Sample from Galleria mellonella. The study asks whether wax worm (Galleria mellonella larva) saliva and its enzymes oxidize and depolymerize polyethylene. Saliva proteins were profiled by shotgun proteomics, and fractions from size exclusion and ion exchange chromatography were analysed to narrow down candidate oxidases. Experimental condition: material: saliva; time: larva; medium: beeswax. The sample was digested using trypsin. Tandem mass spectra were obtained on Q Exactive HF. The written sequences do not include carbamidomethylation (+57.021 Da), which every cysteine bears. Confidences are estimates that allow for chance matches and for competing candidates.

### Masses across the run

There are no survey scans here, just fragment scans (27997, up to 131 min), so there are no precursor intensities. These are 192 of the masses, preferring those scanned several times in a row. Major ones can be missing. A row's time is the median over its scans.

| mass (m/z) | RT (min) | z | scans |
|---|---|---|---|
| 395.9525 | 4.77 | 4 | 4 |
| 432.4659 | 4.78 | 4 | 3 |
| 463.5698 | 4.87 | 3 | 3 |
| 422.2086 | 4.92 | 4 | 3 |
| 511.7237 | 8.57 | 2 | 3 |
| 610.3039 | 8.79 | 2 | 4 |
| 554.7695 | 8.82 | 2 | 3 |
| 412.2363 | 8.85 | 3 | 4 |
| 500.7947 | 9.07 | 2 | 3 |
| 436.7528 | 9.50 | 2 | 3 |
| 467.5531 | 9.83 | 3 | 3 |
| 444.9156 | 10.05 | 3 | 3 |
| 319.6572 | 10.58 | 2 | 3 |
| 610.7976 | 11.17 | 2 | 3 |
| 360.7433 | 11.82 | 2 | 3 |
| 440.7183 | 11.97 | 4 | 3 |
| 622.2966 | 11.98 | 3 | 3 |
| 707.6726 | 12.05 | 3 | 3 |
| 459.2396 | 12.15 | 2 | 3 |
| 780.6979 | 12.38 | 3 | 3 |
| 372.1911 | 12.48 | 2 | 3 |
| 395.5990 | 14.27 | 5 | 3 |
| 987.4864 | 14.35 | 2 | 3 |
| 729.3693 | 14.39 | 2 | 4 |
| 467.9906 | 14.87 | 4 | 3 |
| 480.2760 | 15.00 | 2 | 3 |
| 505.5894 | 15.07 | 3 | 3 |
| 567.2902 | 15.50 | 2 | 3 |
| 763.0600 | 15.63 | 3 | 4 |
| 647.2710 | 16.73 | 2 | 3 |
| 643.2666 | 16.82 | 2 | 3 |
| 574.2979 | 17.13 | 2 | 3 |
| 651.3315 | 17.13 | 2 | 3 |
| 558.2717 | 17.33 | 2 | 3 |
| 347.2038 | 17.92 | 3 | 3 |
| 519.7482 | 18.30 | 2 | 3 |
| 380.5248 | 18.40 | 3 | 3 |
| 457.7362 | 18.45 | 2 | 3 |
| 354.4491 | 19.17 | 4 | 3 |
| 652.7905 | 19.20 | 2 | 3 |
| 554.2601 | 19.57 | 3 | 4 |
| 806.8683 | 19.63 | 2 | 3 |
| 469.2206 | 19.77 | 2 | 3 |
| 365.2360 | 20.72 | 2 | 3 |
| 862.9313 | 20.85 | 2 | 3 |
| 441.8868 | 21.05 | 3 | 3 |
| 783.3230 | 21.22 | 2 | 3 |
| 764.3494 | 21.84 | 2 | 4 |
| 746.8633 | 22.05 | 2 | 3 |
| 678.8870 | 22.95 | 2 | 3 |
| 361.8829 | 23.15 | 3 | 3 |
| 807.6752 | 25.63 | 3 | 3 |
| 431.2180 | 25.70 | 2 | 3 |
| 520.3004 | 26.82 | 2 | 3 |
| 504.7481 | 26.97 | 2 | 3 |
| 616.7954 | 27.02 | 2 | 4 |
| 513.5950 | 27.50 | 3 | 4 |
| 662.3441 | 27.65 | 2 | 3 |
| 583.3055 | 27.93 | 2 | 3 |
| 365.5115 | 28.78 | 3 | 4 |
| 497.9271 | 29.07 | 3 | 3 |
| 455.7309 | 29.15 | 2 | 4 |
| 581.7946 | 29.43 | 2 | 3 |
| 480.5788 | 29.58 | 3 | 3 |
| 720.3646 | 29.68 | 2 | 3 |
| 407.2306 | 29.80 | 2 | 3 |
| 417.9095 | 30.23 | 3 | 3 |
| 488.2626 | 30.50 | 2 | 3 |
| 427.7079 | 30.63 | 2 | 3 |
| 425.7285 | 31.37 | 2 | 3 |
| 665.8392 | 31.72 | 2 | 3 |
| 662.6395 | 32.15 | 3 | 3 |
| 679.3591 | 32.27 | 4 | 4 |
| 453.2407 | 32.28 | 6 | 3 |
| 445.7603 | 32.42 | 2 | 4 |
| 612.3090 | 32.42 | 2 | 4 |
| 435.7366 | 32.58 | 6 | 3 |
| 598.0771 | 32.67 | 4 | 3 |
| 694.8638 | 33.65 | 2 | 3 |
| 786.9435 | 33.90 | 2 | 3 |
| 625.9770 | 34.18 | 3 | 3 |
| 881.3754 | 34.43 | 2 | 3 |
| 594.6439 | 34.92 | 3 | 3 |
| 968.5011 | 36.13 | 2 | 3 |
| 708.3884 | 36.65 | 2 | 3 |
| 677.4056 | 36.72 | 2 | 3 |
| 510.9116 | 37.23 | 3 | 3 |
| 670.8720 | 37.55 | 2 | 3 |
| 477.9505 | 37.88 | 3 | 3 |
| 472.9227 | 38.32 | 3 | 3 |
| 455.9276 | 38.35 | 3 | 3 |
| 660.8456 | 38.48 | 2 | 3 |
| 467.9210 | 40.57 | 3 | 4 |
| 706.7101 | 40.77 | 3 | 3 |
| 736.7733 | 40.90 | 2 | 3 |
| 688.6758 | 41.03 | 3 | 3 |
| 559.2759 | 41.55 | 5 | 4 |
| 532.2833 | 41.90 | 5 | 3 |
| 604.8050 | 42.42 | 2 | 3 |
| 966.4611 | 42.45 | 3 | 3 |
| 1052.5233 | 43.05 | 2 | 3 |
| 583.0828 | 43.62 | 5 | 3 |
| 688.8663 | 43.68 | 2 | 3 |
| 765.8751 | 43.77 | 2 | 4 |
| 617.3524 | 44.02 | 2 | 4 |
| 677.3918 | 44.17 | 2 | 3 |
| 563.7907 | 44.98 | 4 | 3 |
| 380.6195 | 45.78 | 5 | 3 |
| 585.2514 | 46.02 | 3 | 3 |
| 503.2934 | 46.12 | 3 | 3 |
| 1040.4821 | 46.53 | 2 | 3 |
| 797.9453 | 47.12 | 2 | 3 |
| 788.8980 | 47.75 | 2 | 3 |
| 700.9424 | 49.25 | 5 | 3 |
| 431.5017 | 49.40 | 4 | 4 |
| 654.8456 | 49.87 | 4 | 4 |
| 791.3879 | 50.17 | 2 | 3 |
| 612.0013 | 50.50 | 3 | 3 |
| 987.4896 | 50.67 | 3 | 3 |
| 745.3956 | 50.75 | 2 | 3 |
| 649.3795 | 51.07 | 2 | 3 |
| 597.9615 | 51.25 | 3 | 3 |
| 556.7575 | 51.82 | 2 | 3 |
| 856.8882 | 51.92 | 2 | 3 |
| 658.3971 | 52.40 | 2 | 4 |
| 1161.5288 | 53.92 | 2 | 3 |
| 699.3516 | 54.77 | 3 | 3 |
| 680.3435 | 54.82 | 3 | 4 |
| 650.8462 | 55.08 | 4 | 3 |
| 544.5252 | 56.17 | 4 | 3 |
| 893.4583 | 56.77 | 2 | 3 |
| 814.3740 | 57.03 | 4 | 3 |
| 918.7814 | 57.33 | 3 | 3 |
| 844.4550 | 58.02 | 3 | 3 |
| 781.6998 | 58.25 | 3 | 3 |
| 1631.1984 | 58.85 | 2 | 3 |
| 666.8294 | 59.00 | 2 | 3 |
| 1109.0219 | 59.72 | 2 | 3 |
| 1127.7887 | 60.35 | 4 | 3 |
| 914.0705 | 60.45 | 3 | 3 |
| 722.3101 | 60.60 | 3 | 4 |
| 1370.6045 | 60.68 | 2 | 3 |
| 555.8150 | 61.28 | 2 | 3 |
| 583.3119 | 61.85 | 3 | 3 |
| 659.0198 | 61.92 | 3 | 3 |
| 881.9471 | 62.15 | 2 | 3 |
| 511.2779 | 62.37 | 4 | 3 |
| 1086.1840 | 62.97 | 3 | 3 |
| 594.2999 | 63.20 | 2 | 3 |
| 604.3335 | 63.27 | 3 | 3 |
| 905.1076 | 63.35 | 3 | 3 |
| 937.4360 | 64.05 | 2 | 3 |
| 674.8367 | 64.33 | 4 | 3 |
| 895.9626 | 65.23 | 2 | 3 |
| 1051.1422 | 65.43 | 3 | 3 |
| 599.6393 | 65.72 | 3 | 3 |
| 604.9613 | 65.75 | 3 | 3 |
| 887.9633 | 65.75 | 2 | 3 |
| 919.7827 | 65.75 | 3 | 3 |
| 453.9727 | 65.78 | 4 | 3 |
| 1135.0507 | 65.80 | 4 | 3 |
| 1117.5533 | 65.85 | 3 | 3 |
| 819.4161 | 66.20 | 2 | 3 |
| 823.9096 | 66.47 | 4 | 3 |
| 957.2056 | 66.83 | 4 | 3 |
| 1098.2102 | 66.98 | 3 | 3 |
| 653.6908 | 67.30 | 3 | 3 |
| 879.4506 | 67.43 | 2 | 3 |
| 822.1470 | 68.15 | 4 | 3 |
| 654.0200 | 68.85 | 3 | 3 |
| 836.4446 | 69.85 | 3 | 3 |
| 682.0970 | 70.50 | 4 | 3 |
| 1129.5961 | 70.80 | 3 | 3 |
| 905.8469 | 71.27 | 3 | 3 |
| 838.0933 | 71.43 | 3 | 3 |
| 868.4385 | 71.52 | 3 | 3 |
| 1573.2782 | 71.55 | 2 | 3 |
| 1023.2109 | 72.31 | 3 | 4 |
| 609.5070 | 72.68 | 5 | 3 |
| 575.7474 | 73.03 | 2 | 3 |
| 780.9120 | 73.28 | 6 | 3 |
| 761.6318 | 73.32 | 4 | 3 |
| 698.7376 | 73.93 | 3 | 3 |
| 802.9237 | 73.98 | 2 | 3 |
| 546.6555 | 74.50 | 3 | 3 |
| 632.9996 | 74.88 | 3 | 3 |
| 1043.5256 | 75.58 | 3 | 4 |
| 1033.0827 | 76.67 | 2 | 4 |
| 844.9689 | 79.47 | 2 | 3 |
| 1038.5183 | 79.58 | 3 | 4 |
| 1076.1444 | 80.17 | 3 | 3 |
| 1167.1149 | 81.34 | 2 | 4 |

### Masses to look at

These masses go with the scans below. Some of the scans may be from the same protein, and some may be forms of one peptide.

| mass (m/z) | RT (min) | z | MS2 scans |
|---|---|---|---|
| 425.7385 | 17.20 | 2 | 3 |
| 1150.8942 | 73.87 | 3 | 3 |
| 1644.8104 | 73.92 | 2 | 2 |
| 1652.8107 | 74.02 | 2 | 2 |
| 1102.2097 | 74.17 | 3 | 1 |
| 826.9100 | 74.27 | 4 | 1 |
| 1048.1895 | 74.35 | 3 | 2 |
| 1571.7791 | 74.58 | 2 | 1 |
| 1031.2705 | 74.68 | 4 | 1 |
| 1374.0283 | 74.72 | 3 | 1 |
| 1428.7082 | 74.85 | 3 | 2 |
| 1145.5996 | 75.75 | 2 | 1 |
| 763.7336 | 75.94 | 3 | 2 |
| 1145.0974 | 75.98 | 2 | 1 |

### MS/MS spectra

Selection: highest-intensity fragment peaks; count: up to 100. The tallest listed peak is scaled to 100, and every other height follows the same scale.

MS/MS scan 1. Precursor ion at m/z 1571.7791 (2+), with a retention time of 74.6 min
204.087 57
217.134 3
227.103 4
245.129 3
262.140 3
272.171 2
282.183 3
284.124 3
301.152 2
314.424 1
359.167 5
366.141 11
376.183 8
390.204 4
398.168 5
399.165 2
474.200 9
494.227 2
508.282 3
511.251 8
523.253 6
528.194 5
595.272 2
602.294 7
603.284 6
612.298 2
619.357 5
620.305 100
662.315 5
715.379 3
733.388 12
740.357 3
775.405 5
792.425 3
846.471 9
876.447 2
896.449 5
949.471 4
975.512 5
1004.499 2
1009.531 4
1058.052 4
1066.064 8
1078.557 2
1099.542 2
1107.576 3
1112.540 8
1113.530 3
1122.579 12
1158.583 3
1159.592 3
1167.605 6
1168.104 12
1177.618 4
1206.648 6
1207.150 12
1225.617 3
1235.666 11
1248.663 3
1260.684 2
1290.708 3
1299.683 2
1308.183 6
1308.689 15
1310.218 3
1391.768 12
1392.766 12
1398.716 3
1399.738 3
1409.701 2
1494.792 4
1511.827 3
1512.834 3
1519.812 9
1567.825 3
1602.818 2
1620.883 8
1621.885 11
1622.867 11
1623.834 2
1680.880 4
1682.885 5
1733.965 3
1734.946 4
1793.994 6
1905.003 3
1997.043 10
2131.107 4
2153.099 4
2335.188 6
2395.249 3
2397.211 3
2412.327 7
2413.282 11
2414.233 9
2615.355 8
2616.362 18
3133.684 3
Candidate: APIPEGN[Glycan:HexNAc2Hex2]ITQGVIFELLPFNDK 90%
Assignments: 262.140 (y2), 376.183 (y3), 523.253 (y4), 620.305 (y5), 733.388 (y6), 846.471 (y7), 975.512 (y8), 1122.579 (y9), 1235.666 (y10), 1391.768 (y12), 1519.812 (y13), 1620.883 (y14), 1733.965 (y15), 1905.003 (y17), 2131.107 (y19), 1066.064 (y19(2+)), 282.183 (b3), 508.282 (b5), 792.425 (b8), 1078.557 (b11), 1177.618 (b12), 1290.708 (b13), 602.294 (y5-18), 603.284 (y5-17), 715.379 (y6-18), 662.315 (b7-17), 775.405 (b8-17), 876.447 (b9-17), 1004.499 (b10-17), 1159.592 (b12-18), 204.087 (HexNAc oxonium), 366.141 (HexHexNAc oxonium), 528.194 (Hex2HexNAc oxonium), 1206.648 (Y0(2+)), 1308.183 (Y1(2+)), 1409.701 (Y2(2+)), 2412.327 (Y0), 2615.355 (Y1), 217.134 (internal PF-28), 227.103 (internal PE), 245.129 (internal PF), 284.124 (internal PEG), 390.204 (internal IFE), 398.168 (internal PEGN), 474.200 (internal PFND), 511.251 (internal PEGNI), 612.298 (internal PEGNIT), 1207.150 (Y0(2+) isotope), 1308.689 (Y1(2+) isotope), 1392.766 (y12 isotope), 1621.885 (y14 isotope), 2616.362 (Y1 isotope)

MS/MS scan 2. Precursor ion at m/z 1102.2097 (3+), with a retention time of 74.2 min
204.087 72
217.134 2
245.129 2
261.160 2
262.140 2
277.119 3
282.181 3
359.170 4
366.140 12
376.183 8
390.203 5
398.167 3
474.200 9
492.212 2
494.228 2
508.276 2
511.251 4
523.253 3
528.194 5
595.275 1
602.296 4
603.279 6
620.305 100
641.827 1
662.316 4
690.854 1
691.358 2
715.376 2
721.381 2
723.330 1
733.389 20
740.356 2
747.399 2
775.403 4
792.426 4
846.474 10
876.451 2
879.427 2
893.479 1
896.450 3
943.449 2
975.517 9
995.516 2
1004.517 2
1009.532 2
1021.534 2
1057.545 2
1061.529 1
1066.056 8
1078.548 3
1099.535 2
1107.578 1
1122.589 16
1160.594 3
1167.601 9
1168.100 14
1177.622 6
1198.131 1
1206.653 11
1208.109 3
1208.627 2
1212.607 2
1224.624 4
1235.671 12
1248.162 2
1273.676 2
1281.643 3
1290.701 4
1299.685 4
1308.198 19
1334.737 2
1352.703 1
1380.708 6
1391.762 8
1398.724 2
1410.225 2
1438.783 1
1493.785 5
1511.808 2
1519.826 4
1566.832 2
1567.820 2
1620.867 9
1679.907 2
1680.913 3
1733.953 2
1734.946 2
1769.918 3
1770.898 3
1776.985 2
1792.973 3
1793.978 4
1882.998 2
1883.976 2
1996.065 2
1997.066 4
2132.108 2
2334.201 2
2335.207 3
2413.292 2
Candidate: APIPEGN[Glycan:HexNAc2Hex3]ITQGVIFELLPFNDK 90%
Assignments: 262.140 (y2), 376.183 (y3), 523.253 (y4), 620.305 (y5), 733.389 (y6), 846.474 (y7), 975.517 (y8), 1122.589 (y9), 1235.671 (y10), 1334.737 (y11), 1391.762 (y12), 1519.826 (y13), 1620.867 (y14), 1733.953 (y15), 1066.056 (y19(2+)), 282.181 (b3), 508.276 (b5), 792.426 (b8), 893.479 (b9), 1021.534 (b10), 1078.548 (b11), 1177.622 (b12), 1290.701 (b13), 1566.832 (b15), 1679.907 (b16), 1792.973 (b17), 602.296 (y5-18), 603.279 (y5-17), 715.376 (y6-18), 1057.545 (y19-17(2+)), 662.316 (b7-17), 775.403 (b8-17), 876.451 (b9-17), 1061.529 (b11-17), 1160.594 (b12-17), 1273.676 (b13-17), 204.087 (HexNAc oxonium), 366.140 (HexHexNAc oxonium), 528.194 (Hex2HexNAc oxonium), 1206.653 (Y0(2+)), 1308.198 (Y1(2+)), 217.134 (internal PF-28), 245.129 (internal PF), 261.160 (internal IF), 277.119 (internal FE), 359.170 (internal PFN), 390.203 (internal IFE), 398.167 (internal PEGN), 474.200 (internal PFND), 511.251 (internal PEGNI), 1680.913 (b16 isotope), 1734.946 (y15 isotope), 1793.978 (b17 isotope)

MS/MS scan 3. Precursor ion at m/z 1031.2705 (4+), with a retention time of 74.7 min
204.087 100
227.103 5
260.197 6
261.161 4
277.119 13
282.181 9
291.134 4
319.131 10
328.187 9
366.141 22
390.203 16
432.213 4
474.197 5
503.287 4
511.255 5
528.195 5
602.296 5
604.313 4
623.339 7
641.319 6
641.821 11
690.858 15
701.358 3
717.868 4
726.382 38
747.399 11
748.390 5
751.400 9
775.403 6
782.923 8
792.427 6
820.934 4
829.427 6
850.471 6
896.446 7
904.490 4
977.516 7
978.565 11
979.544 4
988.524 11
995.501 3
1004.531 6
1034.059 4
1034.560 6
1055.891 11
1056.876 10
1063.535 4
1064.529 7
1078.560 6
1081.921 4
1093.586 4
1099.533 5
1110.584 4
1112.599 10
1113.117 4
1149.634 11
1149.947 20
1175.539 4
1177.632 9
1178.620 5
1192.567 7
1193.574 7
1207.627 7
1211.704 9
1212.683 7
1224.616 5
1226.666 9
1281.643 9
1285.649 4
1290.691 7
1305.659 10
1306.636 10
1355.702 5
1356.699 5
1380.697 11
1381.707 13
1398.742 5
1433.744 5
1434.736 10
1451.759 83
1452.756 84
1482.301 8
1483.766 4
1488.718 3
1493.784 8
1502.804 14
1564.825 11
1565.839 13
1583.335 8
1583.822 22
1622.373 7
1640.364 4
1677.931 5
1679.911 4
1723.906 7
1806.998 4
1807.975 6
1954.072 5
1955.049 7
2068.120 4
Candidate: APIPEGNITQGVIFELLPFNDKVQSFELK plus an N-glycan near 876 Da; its composition is open, taking the precursor as the M+2 isotope peak 90%
Assignments: 260.197 (y2), 623.339 (y5), 751.400 (y6), 850.471 (y7), 978.565 (y8), 1093.586 (y9), 1207.627 (y10), 604.313 (y10(2+)), 1451.759 (y12), 726.382 (y12(2+)), 1564.825 (y13), 782.923 (y13(2+)), 1677.931 (y14), 1806.998 (y15), 977.516 (y16(2+)), 1034.059 (y17(2+)), 1226.666 (y21(2+)), 282.181 (b3), 792.427 (b8), 1078.560 (b11), 1177.632 (b12), 1290.691 (b13), 1679.911 (b16), 1433.744 (y12-18), 1434.736 (y12-17), 717.868 (y12-17(2+)), 775.403 (b8-17), 1483.766 (b27-18(2+)), 1149.634 (a12), 204.087 (HexNAc oxonium), 366.141 (HexHexNAc oxonium), 528.195 (Hex2HexNAc oxonium), 1081.921 (Y0(3+)), 1622.373 (Y0(2+)), 1723.906 (Y1(2+)), 227.103 (internal PE), 261.161 (internal IF), 277.119 (internal FE), 390.203 (internal IFE), 474.197 (internal PFND), 503.287 (internal IFEL), 511.255 (internal PEGNI), 602.296 (internal PFNDK), 701.358 (internal PFNDKV), 1034.560 (y17(2+) isotope), 1452.756 (y12 isotope), 1565.839 (y13 isotope)

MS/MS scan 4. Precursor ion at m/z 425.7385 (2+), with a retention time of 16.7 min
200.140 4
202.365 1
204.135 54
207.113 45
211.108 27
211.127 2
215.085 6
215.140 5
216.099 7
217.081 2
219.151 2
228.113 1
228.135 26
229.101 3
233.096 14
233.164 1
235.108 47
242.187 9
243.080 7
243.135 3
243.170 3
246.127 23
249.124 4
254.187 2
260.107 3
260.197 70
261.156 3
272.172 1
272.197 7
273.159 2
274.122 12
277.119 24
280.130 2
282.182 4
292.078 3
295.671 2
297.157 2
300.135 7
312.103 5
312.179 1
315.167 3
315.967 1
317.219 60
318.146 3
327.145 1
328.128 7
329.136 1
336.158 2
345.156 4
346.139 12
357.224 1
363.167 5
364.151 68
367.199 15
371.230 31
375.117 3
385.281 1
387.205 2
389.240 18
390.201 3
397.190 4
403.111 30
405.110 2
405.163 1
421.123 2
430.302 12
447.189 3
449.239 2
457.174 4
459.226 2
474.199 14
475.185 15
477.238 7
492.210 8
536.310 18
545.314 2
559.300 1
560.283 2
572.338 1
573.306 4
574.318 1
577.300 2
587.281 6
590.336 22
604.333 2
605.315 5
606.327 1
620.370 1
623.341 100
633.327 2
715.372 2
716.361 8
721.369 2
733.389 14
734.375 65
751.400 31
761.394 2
Candidate: VQSFELK 98%
Assignments: 260.197 (y2), 389.240 (y3), 536.310 (y4), 623.341 (y5), 751.400 (y6), 228.135 (b2), 315.167 (b3), 242.187 (y2-18), 243.170 (y2-17), 371.230 (y3-18), 733.389 (y6-18), 734.375 (y6-17), 367.199 (y6-18(2+)), 211.108 (b2-17), 297.157 (b3-18), 200.140 (a2), 345.156 (internal QSF-18), 346.139 (internal SFE-18), 363.167 (internal QSF), 364.151 (internal SFE), 390.201 (internal FEL), 477.238 (internal SFEL), 492.210 (internal QSFE)

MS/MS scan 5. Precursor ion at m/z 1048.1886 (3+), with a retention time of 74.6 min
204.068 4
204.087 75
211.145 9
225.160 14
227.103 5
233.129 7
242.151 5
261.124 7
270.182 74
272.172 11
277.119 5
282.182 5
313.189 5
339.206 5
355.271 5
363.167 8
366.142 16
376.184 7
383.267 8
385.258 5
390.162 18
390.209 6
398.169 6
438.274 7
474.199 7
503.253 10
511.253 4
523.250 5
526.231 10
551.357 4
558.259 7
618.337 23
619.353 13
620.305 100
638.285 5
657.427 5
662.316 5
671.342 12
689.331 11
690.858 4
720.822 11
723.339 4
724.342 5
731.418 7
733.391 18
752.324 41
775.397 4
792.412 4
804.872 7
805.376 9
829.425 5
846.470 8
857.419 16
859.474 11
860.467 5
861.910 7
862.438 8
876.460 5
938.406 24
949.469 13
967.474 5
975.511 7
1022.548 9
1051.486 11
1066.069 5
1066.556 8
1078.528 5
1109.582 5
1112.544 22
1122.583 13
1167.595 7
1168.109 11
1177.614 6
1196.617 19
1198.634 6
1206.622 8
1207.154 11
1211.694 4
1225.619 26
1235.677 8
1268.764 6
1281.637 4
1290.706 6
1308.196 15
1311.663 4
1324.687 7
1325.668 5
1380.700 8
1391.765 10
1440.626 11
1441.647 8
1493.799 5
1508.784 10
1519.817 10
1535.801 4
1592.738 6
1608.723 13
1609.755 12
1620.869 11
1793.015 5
Candidate: APIPEGN[Glycan:HexNAc2Hex2]ITQGVIFELLPFNDK 90%
Assignments: 376.184 (y3), 523.250 (y4), 620.305 (y5), 733.391 (y6), 846.470 (y7), 975.511 (y8), 1122.583 (y9), 1235.677 (y10), 618.337 (y10(2+)), 1391.765 (y12), 1519.817 (y13), 1620.869 (y14), 1066.069 (y19(2+)), 282.182 (b3), 792.412 (b8), 1177.614 (b12), 1290.706 (b13), 1793.015 (b17), 662.316 (b7-17), 775.397 (b8-17), 876.460 (b9-17), 204.087 (HexNAc oxonium), 366.142 (HexHexNAc oxonium), 1206.622 (Y0(2+)), 1308.196 (Y1(2+)), 270.182 (internal GVI), 398.169 (internal PEGN), 474.199 (internal PFND), 511.253 (internal PEGNI)

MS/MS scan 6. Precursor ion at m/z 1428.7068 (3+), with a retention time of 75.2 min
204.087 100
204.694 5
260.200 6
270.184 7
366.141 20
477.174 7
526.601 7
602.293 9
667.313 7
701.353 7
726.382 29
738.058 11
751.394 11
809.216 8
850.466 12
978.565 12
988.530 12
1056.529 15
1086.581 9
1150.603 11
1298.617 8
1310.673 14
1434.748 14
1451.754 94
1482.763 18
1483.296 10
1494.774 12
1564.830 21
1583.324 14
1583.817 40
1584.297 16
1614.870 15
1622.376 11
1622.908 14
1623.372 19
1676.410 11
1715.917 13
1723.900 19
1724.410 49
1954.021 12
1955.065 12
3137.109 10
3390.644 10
Candidate: APIPEGNITQGVIFELLPFNDKVQSFELK, glycosylated (about 1038 Da of glycan, composition uncertain), taking the precursor as the M+2 isotope peak 90%
Assignments: 260.200 (y2), 751.394 (y6), 850.466 (y7), 978.565 (y8), 1451.754 (y12), 726.382 (y12(2+)), 1564.830 (y13), 1954.021 (y16), 1434.748 (y12-17), 204.087 (HexNAc oxonium), 366.141 (HexHexNAc oxonium), 1622.376 (Y0(2+)), 1723.900 (Y1(2+)), 602.293 (internal PFNDK), 1724.410 (Y1(2+) isotope)

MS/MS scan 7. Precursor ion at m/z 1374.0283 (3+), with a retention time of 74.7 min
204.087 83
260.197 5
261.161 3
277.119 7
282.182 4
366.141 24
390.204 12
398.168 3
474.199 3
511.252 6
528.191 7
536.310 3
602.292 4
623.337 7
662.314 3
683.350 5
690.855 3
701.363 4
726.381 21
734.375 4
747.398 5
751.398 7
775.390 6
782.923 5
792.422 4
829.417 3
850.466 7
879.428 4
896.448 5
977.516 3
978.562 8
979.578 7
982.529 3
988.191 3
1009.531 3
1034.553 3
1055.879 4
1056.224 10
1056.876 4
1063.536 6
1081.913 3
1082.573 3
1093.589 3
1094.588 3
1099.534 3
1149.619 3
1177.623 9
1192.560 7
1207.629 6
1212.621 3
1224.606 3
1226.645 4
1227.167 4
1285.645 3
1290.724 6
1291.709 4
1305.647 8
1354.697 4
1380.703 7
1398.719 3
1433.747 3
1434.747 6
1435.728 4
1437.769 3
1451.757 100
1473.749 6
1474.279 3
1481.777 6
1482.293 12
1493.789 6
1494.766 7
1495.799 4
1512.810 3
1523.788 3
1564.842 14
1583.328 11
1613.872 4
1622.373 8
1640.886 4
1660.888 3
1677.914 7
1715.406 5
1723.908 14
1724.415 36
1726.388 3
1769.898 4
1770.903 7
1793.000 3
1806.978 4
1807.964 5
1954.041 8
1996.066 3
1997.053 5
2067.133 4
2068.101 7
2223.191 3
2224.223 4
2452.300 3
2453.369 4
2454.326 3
Candidate: APIPEGNITQGVIFELLPFNDKVQSFELK with an N-glycan of about 876 Da, composition not settled 90%
Assignments: 260.197 (y2), 536.310 (y4), 623.337 (y5), 751.398 (y6), 850.466 (y7), 978.562 (y8), 1093.589 (y9), 1207.629 (y10), 1354.697 (y11), 1451.757 (y12), 726.381 (y12(2+)), 1564.842 (y13), 782.923 (y13(2+)), 1677.914 (y14), 1806.978 (y15), 1954.041 (y16), 977.516 (y16(2+)), 2067.133 (y17), 2223.191 (y19), 2452.300 (y21), 1226.645 (y21(2+)), 1481.777 (y26(2+)), 988.191 (y26(3+)), 282.182 (b3), 792.422 (b8), 1177.623 (b12), 1290.724 (b13), 1437.769 (b14), 1793.000 (b17), 734.375 (y6-17), 1433.747 (y12-18), 1434.747 (y12-17), 1660.888 (y14-17), 662.314 (b7-17), 775.390 (b8-17), 204.087 (HexNAc oxonium), 366.141 (HexHexNAc oxonium), 528.191 (Hex2HexNAc oxonium), 1081.913 (Y0(3+)), 1149.619 (Y1(3+)), 1622.373 (Y0(2+)), 1723.908 (Y1(2+)), 261.161 (internal IF), 277.119 (internal FE), 390.204 (internal IFE), 398.168 (internal PEGN), 474.199 (internal PFND), 511.252 (internal PEGNI), 602.292 (internal PFNDK), 701.363 (internal PFNDKV), 1094.588 (y9 isotope), 1724.415 (Y1(2+) isotope)

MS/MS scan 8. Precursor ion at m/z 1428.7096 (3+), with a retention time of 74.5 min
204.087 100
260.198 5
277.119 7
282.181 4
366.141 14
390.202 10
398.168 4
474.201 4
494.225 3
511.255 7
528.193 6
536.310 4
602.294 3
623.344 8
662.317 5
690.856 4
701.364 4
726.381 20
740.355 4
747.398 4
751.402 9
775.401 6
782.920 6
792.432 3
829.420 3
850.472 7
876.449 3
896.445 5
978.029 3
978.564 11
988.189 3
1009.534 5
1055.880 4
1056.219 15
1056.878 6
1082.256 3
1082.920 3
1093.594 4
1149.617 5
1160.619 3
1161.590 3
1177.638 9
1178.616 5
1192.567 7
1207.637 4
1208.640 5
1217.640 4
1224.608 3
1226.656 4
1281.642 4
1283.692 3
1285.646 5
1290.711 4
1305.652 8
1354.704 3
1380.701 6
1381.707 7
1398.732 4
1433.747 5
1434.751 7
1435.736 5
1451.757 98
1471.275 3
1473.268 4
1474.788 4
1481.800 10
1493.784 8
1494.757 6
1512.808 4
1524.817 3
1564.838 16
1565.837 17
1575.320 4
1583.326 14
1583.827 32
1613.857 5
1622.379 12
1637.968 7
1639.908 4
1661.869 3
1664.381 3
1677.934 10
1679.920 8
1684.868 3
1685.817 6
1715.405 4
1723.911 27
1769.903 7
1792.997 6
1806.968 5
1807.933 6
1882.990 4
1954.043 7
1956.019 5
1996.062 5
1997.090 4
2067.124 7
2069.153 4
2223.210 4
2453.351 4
Candidate: APIPEGNITQGVIFELLPFNDKVQSFELK, glycosylated (about 1038 Da of glycan, composition uncertain), taking the precursor as the M+2 isotope peak 90%
Assignments: 260.198 (y2), 536.310 (y4), 623.344 (y5), 751.402 (y6), 850.472 (y7), 978.564 (y8), 1093.594 (y9), 1207.637 (y10), 1354.704 (y11), 1451.757 (y12), 726.381 (y12(2+)), 1564.838 (y13), 782.920 (y13(2+)), 1677.934 (y14), 1806.968 (y15), 1954.043 (y16), 2067.124 (y17), 2223.210 (y19), 1226.656 (y21(2+)), 1481.800 (y26(2+)), 988.189 (y26(3+)), 282.181 (b3), 792.432 (b8), 1177.638 (b12), 1290.711 (b13), 1679.920 (b16), 1792.997 (b17), 1433.747 (y12-18), 1434.751 (y12-17), 1473.268 (y26-17(2+)), 662.317 (b7-17), 775.401 (b8-17), 876.449 (b9-17), 204.087 (HexNAc oxonium), 366.141 (HexHexNAc oxonium), 528.193 (Hex2HexNAc oxonium), 1149.617 (Y1(3+)), 1622.379 (Y0(2+)), 1723.911 (Y1(2+)), 277.119 (internal FE), 390.202 (internal IFE), 398.168 (internal PEGN), 474.201 (internal PFND), 511.255 (internal PEGNI), 602.294 (internal PFNDK), 701.364 (internal PFNDKV), 1208.640 (y10 isotope), 1565.837 (y13 isotope)

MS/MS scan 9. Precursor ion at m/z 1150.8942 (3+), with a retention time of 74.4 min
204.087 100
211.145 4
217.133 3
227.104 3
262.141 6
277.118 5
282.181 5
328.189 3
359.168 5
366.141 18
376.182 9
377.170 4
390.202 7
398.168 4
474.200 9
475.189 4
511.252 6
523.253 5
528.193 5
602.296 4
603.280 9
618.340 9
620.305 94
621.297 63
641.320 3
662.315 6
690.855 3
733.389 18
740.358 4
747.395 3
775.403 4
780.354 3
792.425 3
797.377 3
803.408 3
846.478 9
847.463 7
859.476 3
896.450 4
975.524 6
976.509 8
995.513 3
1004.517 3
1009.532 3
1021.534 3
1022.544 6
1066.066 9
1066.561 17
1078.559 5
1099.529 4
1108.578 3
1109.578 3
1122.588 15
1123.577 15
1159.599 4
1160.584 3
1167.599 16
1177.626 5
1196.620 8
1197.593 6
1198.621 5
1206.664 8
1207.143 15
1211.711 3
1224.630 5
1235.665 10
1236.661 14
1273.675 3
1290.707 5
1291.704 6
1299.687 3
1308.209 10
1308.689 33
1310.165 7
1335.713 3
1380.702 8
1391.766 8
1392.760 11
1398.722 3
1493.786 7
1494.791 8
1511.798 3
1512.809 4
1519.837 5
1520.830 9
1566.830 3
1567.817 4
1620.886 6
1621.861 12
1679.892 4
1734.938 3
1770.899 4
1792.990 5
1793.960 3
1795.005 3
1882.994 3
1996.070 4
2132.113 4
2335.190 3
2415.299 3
Candidate: APIPEGNITQGVIFELLPFNDK with an N-glycan of about 1038 Da, composition not settled 90%
Assignments: 262.141 (y2), 376.182 (y3), 523.253 (y4), 620.305 (y5), 733.389 (y6), 846.478 (y7), 975.524 (y8), 1122.588 (y9), 1235.665 (y10), 618.340 (y10(2+)), 1391.766 (y12), 1519.837 (y13), 1620.886 (y14), 1066.066 (y19(2+)), 282.181 (b3), 792.425 (b8), 1021.534 (b10), 1078.559 (b11), 1177.626 (b12), 1290.707 (b13), 1566.830 (b15), 1679.892 (b16), 1792.990 (b17), 602.296 (y5-18), 603.280 (y5-17), 662.315 (b7-17), 775.403 (b8-17), 1004.517 (b10-17), 1159.599 (b12-18), 1160.584 (b12-17), 1273.675 (b13-17), 204.087 (HexNAc oxonium), 366.141 (HexHexNAc oxonium), 528.193 (Hex2HexNAc oxonium), 1206.664 (Y0(2+)), 1308.209 (Y1(2+)), 211.145 (internal PI), 227.104 (internal PE), 277.118 (internal FE), 390.202 (internal IFE), 398.168 (internal PEGN), 474.200 (internal PFND), 511.252 (internal PEGNI), 1066.561 (y19(2+) isotope), 1236.661 (y10 isotope), 1291.704 (b13 isotope), 1392.760 (y12 isotope), 1520.830 (y13 isotope)

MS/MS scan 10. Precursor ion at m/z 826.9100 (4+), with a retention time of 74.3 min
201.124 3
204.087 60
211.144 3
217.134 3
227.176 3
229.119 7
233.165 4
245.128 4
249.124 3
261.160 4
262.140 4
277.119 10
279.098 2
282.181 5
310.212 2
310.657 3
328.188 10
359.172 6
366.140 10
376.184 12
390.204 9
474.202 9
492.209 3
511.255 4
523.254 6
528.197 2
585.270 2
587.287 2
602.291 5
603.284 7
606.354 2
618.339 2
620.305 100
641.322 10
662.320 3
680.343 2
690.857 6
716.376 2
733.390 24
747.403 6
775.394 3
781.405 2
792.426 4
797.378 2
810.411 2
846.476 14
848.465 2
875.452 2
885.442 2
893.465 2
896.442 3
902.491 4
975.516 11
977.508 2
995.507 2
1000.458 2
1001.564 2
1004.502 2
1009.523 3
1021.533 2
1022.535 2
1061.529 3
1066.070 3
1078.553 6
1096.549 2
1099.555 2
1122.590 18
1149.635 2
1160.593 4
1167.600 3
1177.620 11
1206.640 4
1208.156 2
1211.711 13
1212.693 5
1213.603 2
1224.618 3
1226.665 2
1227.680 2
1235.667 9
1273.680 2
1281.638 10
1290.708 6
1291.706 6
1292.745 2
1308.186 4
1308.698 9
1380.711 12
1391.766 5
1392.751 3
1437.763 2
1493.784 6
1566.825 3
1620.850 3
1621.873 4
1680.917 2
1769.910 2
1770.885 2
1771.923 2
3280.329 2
Candidate: APIPEGN[Glycan:HexNAc2Hex3]ITQGVIFELLPFNDK 90%
Assignments: 262.140 (y2), 376.184 (y3), 523.254 (y4), 620.305 (y5), 310.657 (y5(2+)), 733.390 (y6), 846.476 (y7), 975.516 (y8), 1122.590 (y9), 1235.667 (y10), 618.339 (y10(2+)), 1391.766 (y12), 1620.850 (y14), 1066.070 (y19(2+)), 282.181 (b3), 792.426 (b8), 893.465 (b9), 1021.533 (b10), 1078.553 (b11), 1177.620 (b12), 1290.708 (b13), 1437.763 (b14), 1566.825 (b15), 602.291 (y5-18), 603.284 (y5-17), 662.320 (b7-17), 775.394 (b8-17), 875.452 (b9-18), 1004.502 (b10-17), 1061.529 (b11-17), 1160.593 (b12-17), 1273.680 (b13-17), 1149.635 (a12), 204.087 (HexNAc oxonium), 366.140 (HexHexNAc oxonium), 528.197 (Hex2HexNAc oxonium), 1206.640 (Y0(2+)), 1308.186 (Y1(2+)), 211.144 (internal PI), 217.134 (internal PF-28), 227.176 (internal LL), 233.165 (internal IF-28), 245.128 (internal PF), 249.124 (internal FE-28), 261.160 (internal IF), 277.119 (internal FE), 359.172 (internal PFN), 390.204 (internal IFE), 474.202 (internal PFND), 511.255 (internal PEGNI), 1022.535 (b10 isotope), 1291.706 (b13 isotope), 1308.698 (Y1(2+) isotope)

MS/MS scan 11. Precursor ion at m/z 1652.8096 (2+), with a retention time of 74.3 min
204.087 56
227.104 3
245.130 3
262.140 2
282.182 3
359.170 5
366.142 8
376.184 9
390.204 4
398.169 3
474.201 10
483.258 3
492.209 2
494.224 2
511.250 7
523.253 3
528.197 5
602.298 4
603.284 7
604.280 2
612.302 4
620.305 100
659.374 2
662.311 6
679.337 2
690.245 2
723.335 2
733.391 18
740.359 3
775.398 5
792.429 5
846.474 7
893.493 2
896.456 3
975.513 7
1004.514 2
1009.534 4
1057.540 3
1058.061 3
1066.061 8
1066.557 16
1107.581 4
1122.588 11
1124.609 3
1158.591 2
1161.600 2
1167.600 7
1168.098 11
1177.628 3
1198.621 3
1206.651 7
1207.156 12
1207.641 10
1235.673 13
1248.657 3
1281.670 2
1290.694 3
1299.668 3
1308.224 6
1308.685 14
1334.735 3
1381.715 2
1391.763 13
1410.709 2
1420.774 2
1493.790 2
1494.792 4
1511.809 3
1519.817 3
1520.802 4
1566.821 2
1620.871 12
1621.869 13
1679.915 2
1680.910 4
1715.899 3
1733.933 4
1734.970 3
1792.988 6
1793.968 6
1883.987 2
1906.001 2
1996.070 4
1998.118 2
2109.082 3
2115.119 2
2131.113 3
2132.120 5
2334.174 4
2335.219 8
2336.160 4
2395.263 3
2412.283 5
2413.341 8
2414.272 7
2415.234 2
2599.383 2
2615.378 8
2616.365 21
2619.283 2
Candidate: APIPEGN[Glycan:HexNAc2Hex3]ITQGVIFELLPFNDK 90%
Assignments: 262.140 (y2), 376.184 (y3), 523.253 (y4), 620.305 (y5), 733.391 (y6), 846.474 (y7), 975.513 (y8), 1122.588 (y9), 1235.673 (y10), 1334.735 (y11), 1391.763 (y12), 1519.817 (y13), 1620.871 (y14), 1733.933 (y15), 2131.113 (y19), 1066.061 (y19(2+)), 282.182 (b3), 679.337 (b7), 792.429 (b8), 1177.628 (b12), 1290.694 (b13), 1566.821 (b15), 1679.915 (b16), 1792.988 (b17), 602.298 (y5-18), 603.284 (y5-17), 1057.540 (y19-17(2+)), 662.311 (b7-17), 775.398 (b8-17), 1004.514 (b10-17), 204.087 (HexNAc oxonium), 366.142 (HexHexNAc oxonium), 528.197 (Hex2HexNAc oxonium), 1206.651 (Y0(2+)), 2412.283 (Y0), 2615.378 (Y1), 227.104 (internal PE), 245.130 (internal PF), 359.170 (internal PFN), 390.204 (internal IFE), 398.169 (internal PEGN), 474.201 (internal PFND), 511.250 (internal PEGNI), 612.302 (internal PEGNIT), 1066.557 (y19(2+) isotope), 1207.156 (Y0(2+) isotope), 1621.869 (y14 isotope), 1680.910 (b16 isotope), 2132.120 (y19 isotope), 2616.365 (Y1 isotope)

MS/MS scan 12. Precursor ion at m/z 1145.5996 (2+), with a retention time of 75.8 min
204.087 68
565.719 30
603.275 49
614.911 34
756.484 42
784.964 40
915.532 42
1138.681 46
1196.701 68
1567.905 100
Candidate: DAWAYDPFKGPWVLQVAGLR selected as M+1 60%; else something else 40%
Assignments: 756.484 (y7), 1138.681 (y10), 1567.905 (y14)

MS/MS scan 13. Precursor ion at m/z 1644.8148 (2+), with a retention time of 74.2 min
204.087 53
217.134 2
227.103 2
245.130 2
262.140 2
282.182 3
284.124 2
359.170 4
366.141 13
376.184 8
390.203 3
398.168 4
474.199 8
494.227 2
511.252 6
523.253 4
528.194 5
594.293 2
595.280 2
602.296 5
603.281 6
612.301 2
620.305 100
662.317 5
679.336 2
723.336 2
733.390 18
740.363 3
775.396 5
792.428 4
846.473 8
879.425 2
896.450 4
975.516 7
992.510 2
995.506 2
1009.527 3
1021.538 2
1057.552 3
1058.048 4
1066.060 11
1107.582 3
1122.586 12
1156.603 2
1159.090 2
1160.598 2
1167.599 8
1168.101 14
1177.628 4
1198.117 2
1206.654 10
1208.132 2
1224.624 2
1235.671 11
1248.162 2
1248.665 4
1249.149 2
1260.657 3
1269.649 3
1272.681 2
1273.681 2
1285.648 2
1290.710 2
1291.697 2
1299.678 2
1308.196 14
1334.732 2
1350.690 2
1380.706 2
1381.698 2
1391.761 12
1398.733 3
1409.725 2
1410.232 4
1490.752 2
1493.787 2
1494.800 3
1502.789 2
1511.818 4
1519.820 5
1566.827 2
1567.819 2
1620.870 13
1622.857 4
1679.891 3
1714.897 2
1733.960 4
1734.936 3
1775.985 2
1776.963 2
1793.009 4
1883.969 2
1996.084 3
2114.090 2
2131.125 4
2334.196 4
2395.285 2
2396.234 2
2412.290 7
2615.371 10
Candidate: APIPEGNITQGVIFELLPFNDK carrying about 876 Da of N-glycan of unsettled composition 90%
Assignments: 262.140 (y2), 376.184 (y3), 523.253 (y4), 620.305 (y5), 733.390 (y6), 846.473 (y7), 975.516 (y8), 1122.586 (y9), 1235.671 (y10), 1334.732 (y11), 1391.761 (y12), 1519.820 (y13), 1620.870 (y14), 1733.960 (y15), 2131.125 (y19), 1066.060 (y19(2+)), 282.182 (b3), 792.428 (b8), 1021.538 (b10), 1177.628 (b12), 1290.710 (b13), 1566.827 (b15), 1679.891 (b16), 602.296 (y5-18), 603.281 (y5-17), 1502.789 (y13-17), 2114.090 (y19-17), 1057.552 (y19-17(2+)), 662.317 (b7-17), 775.396 (b8-17), 1160.598 (b12-17), 1273.681 (b13-17), 204.087 (HexNAc oxonium), 366.141 (HexHexNAc oxonium), 528.194 (Hex2HexNAc oxonium), 1206.654 (Y0(2+)), 1308.196 (Y1(2+)), 1409.725 (Y2(2+)), 1490.752 (Y3(2+)), 2412.290 (Y0), 2615.371 (Y1), 217.134 (internal PF-28), 227.103 (internal PE), 245.130 (internal PF), 284.124 (internal PEG), 359.170 (internal PFN), 390.203 (internal IFE), 398.168 (internal PEGN), 474.199 (internal PFND), 511.252 (internal PEGNI), 612.301 (internal PEGNIT), 1058.048 (y19-17(2+) isotope), 1410.232 (Y2(2+) isotope), 1567.819 (b15 isotope)

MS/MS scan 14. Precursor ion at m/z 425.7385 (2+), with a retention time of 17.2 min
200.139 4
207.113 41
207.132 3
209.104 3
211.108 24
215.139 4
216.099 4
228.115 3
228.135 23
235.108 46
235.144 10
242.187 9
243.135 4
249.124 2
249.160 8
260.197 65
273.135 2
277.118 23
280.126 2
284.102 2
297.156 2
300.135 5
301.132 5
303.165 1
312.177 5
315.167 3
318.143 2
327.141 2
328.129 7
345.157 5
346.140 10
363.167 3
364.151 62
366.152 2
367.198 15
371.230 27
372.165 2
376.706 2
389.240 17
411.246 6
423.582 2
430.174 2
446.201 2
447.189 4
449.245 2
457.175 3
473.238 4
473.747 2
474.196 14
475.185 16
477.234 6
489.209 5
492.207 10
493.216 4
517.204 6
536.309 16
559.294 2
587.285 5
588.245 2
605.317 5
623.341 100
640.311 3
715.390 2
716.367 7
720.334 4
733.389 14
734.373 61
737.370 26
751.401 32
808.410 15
The same precursor as scan 4. The peaks in common include that scan's b2, b3, y2, y3, y4, y5 and y6.
Candidate: VQSFELK 99%
Assignments: 260.197 (y2), 389.240 (y3), 536.309 (y4), 623.341 (y5), 312.177 (y5(2+)), 751.401 (y6), 228.135 (b2), 315.167 (b3), 242.187 (y2-18), 371.230 (y3-18), 733.389 (y6-18), 734.373 (y6-17), 367.198 (y6-18(2+)), 211.108 (b2-17), 297.156 (b3-18), 200.139 (a2), 207.113 (internal SF-28), 215.139 (internal EL-28), 216.099 (internal QS), 235.108 (internal SF), 243.135 (internal EL), 249.124 (internal FE-28), 277.118 (internal FE), 345.157 (internal QSF-18), 346.140 (internal SFE-18), 363.167 (internal QSF), 364.151 (internal SFE), 477.234 (internal SFEL), 492.207 (internal QSFE)

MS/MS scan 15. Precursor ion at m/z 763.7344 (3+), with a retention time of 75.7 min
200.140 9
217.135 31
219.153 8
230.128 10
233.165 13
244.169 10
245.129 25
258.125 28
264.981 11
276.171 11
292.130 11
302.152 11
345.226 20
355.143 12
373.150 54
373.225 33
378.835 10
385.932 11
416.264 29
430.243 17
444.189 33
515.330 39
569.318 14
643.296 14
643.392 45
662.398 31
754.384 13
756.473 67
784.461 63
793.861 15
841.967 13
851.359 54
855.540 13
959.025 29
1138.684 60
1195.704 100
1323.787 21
Candidate: DAWAYDPFKGPWVLQVAGLR 99%
Assignments: 345.226 (y3), 416.264 (y4), 515.330 (y5), 643.392 (y6), 756.473 (y7), 855.540 (y8), 1138.684 (y10), 1195.704 (y11), 1323.787 (y12), 662.398 (y12(2+)), 784.461 (y14(2+)), 841.967 (y15(2+)), 959.025 (y17(2+)), 373.150 (b3), 444.189 (b4), 355.143 (b3-18), 217.135 (internal PF-28), 230.128 (internal AW-28), 245.129 (internal PF), 258.125 (internal AW), 276.171 (internal FK), 373.225 (internal PFK), 430.243 (internal PFKG)

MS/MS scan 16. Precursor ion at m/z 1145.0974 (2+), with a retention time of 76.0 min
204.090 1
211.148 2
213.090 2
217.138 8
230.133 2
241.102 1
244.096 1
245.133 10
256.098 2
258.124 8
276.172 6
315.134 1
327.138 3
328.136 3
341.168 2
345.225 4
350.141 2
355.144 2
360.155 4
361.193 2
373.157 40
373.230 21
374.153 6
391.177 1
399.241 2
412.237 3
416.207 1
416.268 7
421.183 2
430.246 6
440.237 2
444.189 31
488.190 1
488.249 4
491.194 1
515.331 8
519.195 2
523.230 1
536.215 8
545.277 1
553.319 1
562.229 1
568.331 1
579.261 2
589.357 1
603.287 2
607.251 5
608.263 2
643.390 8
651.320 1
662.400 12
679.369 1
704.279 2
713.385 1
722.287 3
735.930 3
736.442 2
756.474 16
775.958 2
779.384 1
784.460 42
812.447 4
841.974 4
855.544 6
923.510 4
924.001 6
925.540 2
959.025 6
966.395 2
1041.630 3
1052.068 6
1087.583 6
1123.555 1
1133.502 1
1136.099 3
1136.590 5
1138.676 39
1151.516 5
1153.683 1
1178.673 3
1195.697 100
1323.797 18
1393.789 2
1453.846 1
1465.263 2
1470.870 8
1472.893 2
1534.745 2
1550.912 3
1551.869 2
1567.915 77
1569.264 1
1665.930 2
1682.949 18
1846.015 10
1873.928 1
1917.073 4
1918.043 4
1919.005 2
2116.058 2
The same neutral mass as scan 15, at another charge and at about the same time. Shared peaks include scan 15's y8, y10, y11, y12, y12(2+), y14(2+), y15(2+) and y17(2+).
Candidate: DAWAYDPFKGPWVLQVAGLR 99%
Assignments: 345.225 (y3), 416.268 (y4), 515.331 (y5), 643.390 (y6), 756.474 (y7), 855.544 (y8), 1041.630 (y9), 1138.676 (y10), 1195.697 (y11), 1323.797 (y12), 662.400 (y12(2+)), 1470.870 (y13), 735.930 (y13(2+)), 1567.915 (y14), 784.460 (y14(2+)), 1682.949 (y15), 841.974 (y15(2+)), 1846.015 (y16), 923.510 (y16(2+)), 959.025 (y17(2+)), 1052.068 (y18(2+)), 1087.583 (y19(2+)), 373.157 (b3), 444.189 (b4), 607.251 (b5), 722.287 (b6), 966.395 (b8), 1151.516 (b10), 1873.928 (b16), 399.241 (y4-17), 1178.673 (y11-17), 1453.846 (y13-17), 1665.930 (y15-17), 355.144 (b3-18), 1133.502 (b10-18), 579.261 (a5), 1136.099 (precursor-18(2+)), 1136.590 (precursor-17(2+)), 258.124 (internal AW), 276.172 (internal FK), 360.155 (internal DPF), 430.246 (internal PFKG), 488.249 (internal DPFK), 536.215 (internal WAYD)

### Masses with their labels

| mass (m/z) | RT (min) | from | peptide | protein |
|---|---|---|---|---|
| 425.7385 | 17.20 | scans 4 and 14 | VQSFELK | Apl |
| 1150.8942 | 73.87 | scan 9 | APIPEGNITQGVIFELLPFNDK carrying about 1038 Da of N-glycan of unsettled composition | Apl |
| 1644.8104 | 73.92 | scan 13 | APIPEGNITQGVIFELLPFNDK carrying about 876 Da of N-glycan of unsettled composition | Apl |
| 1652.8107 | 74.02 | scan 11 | APIPEGN[Glycan:HexNAc2Hex3]ITQGVIFELLPFNDK | Apl |
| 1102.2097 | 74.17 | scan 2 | APIPEGN[Glycan:HexNAc2Hex3]ITQGVIFELLPFNDK | Apl |
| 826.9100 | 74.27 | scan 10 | APIPEGN[Glycan:HexNAc2Hex3]ITQGVIFELLPFNDK | Apl |
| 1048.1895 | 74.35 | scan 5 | APIPEGN[Glycan:HexNAc2Hex2]ITQGVIFELLPFNDK | Apl |
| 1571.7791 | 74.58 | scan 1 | APIPEGN[Glycan:HexNAc2Hex2]ITQGVIFELLPFNDK | Apl |
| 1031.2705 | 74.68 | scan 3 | APIPEGNITQGVIFELLPFNDKVQSFELK plus an N-glycan near 876 Da; its composition is open, taking the precursor as the M+2 isotope peak | Apl |
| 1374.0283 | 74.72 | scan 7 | APIPEGNITQGVIFELLPFNDKVQSFELK with an N-glycan of about 876 Da, composition not settled | Apl |
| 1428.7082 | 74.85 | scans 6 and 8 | APIPEGNITQGVIFELLPFNDKVQSFELK with an N-glycan of about 1038 Da, composition not settled, taking the precursor as the M+2 isotope peak | Apl |
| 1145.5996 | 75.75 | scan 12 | DAWAYDPFKGPWVLQVAGLR selected as M+1 (uncertain) | Apl, if the peptide is right |
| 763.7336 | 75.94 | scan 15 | DAWAYDPFKGPWVLQVAGLR | Apl |
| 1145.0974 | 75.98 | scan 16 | DAWAYDPFKGPWVLQVAGLR | Apl |

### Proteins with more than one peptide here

- Scans 1, 2, 3, 4, 5, 6, 7, 8, 9, 10, 11, 13, 14, 15 and 16: 4 peptides of apyrase (Apl, A0A3G1T1Q5). These scans cover residues 395-423 and 437-456 of its 545 residues. Scan 12 may belong here too.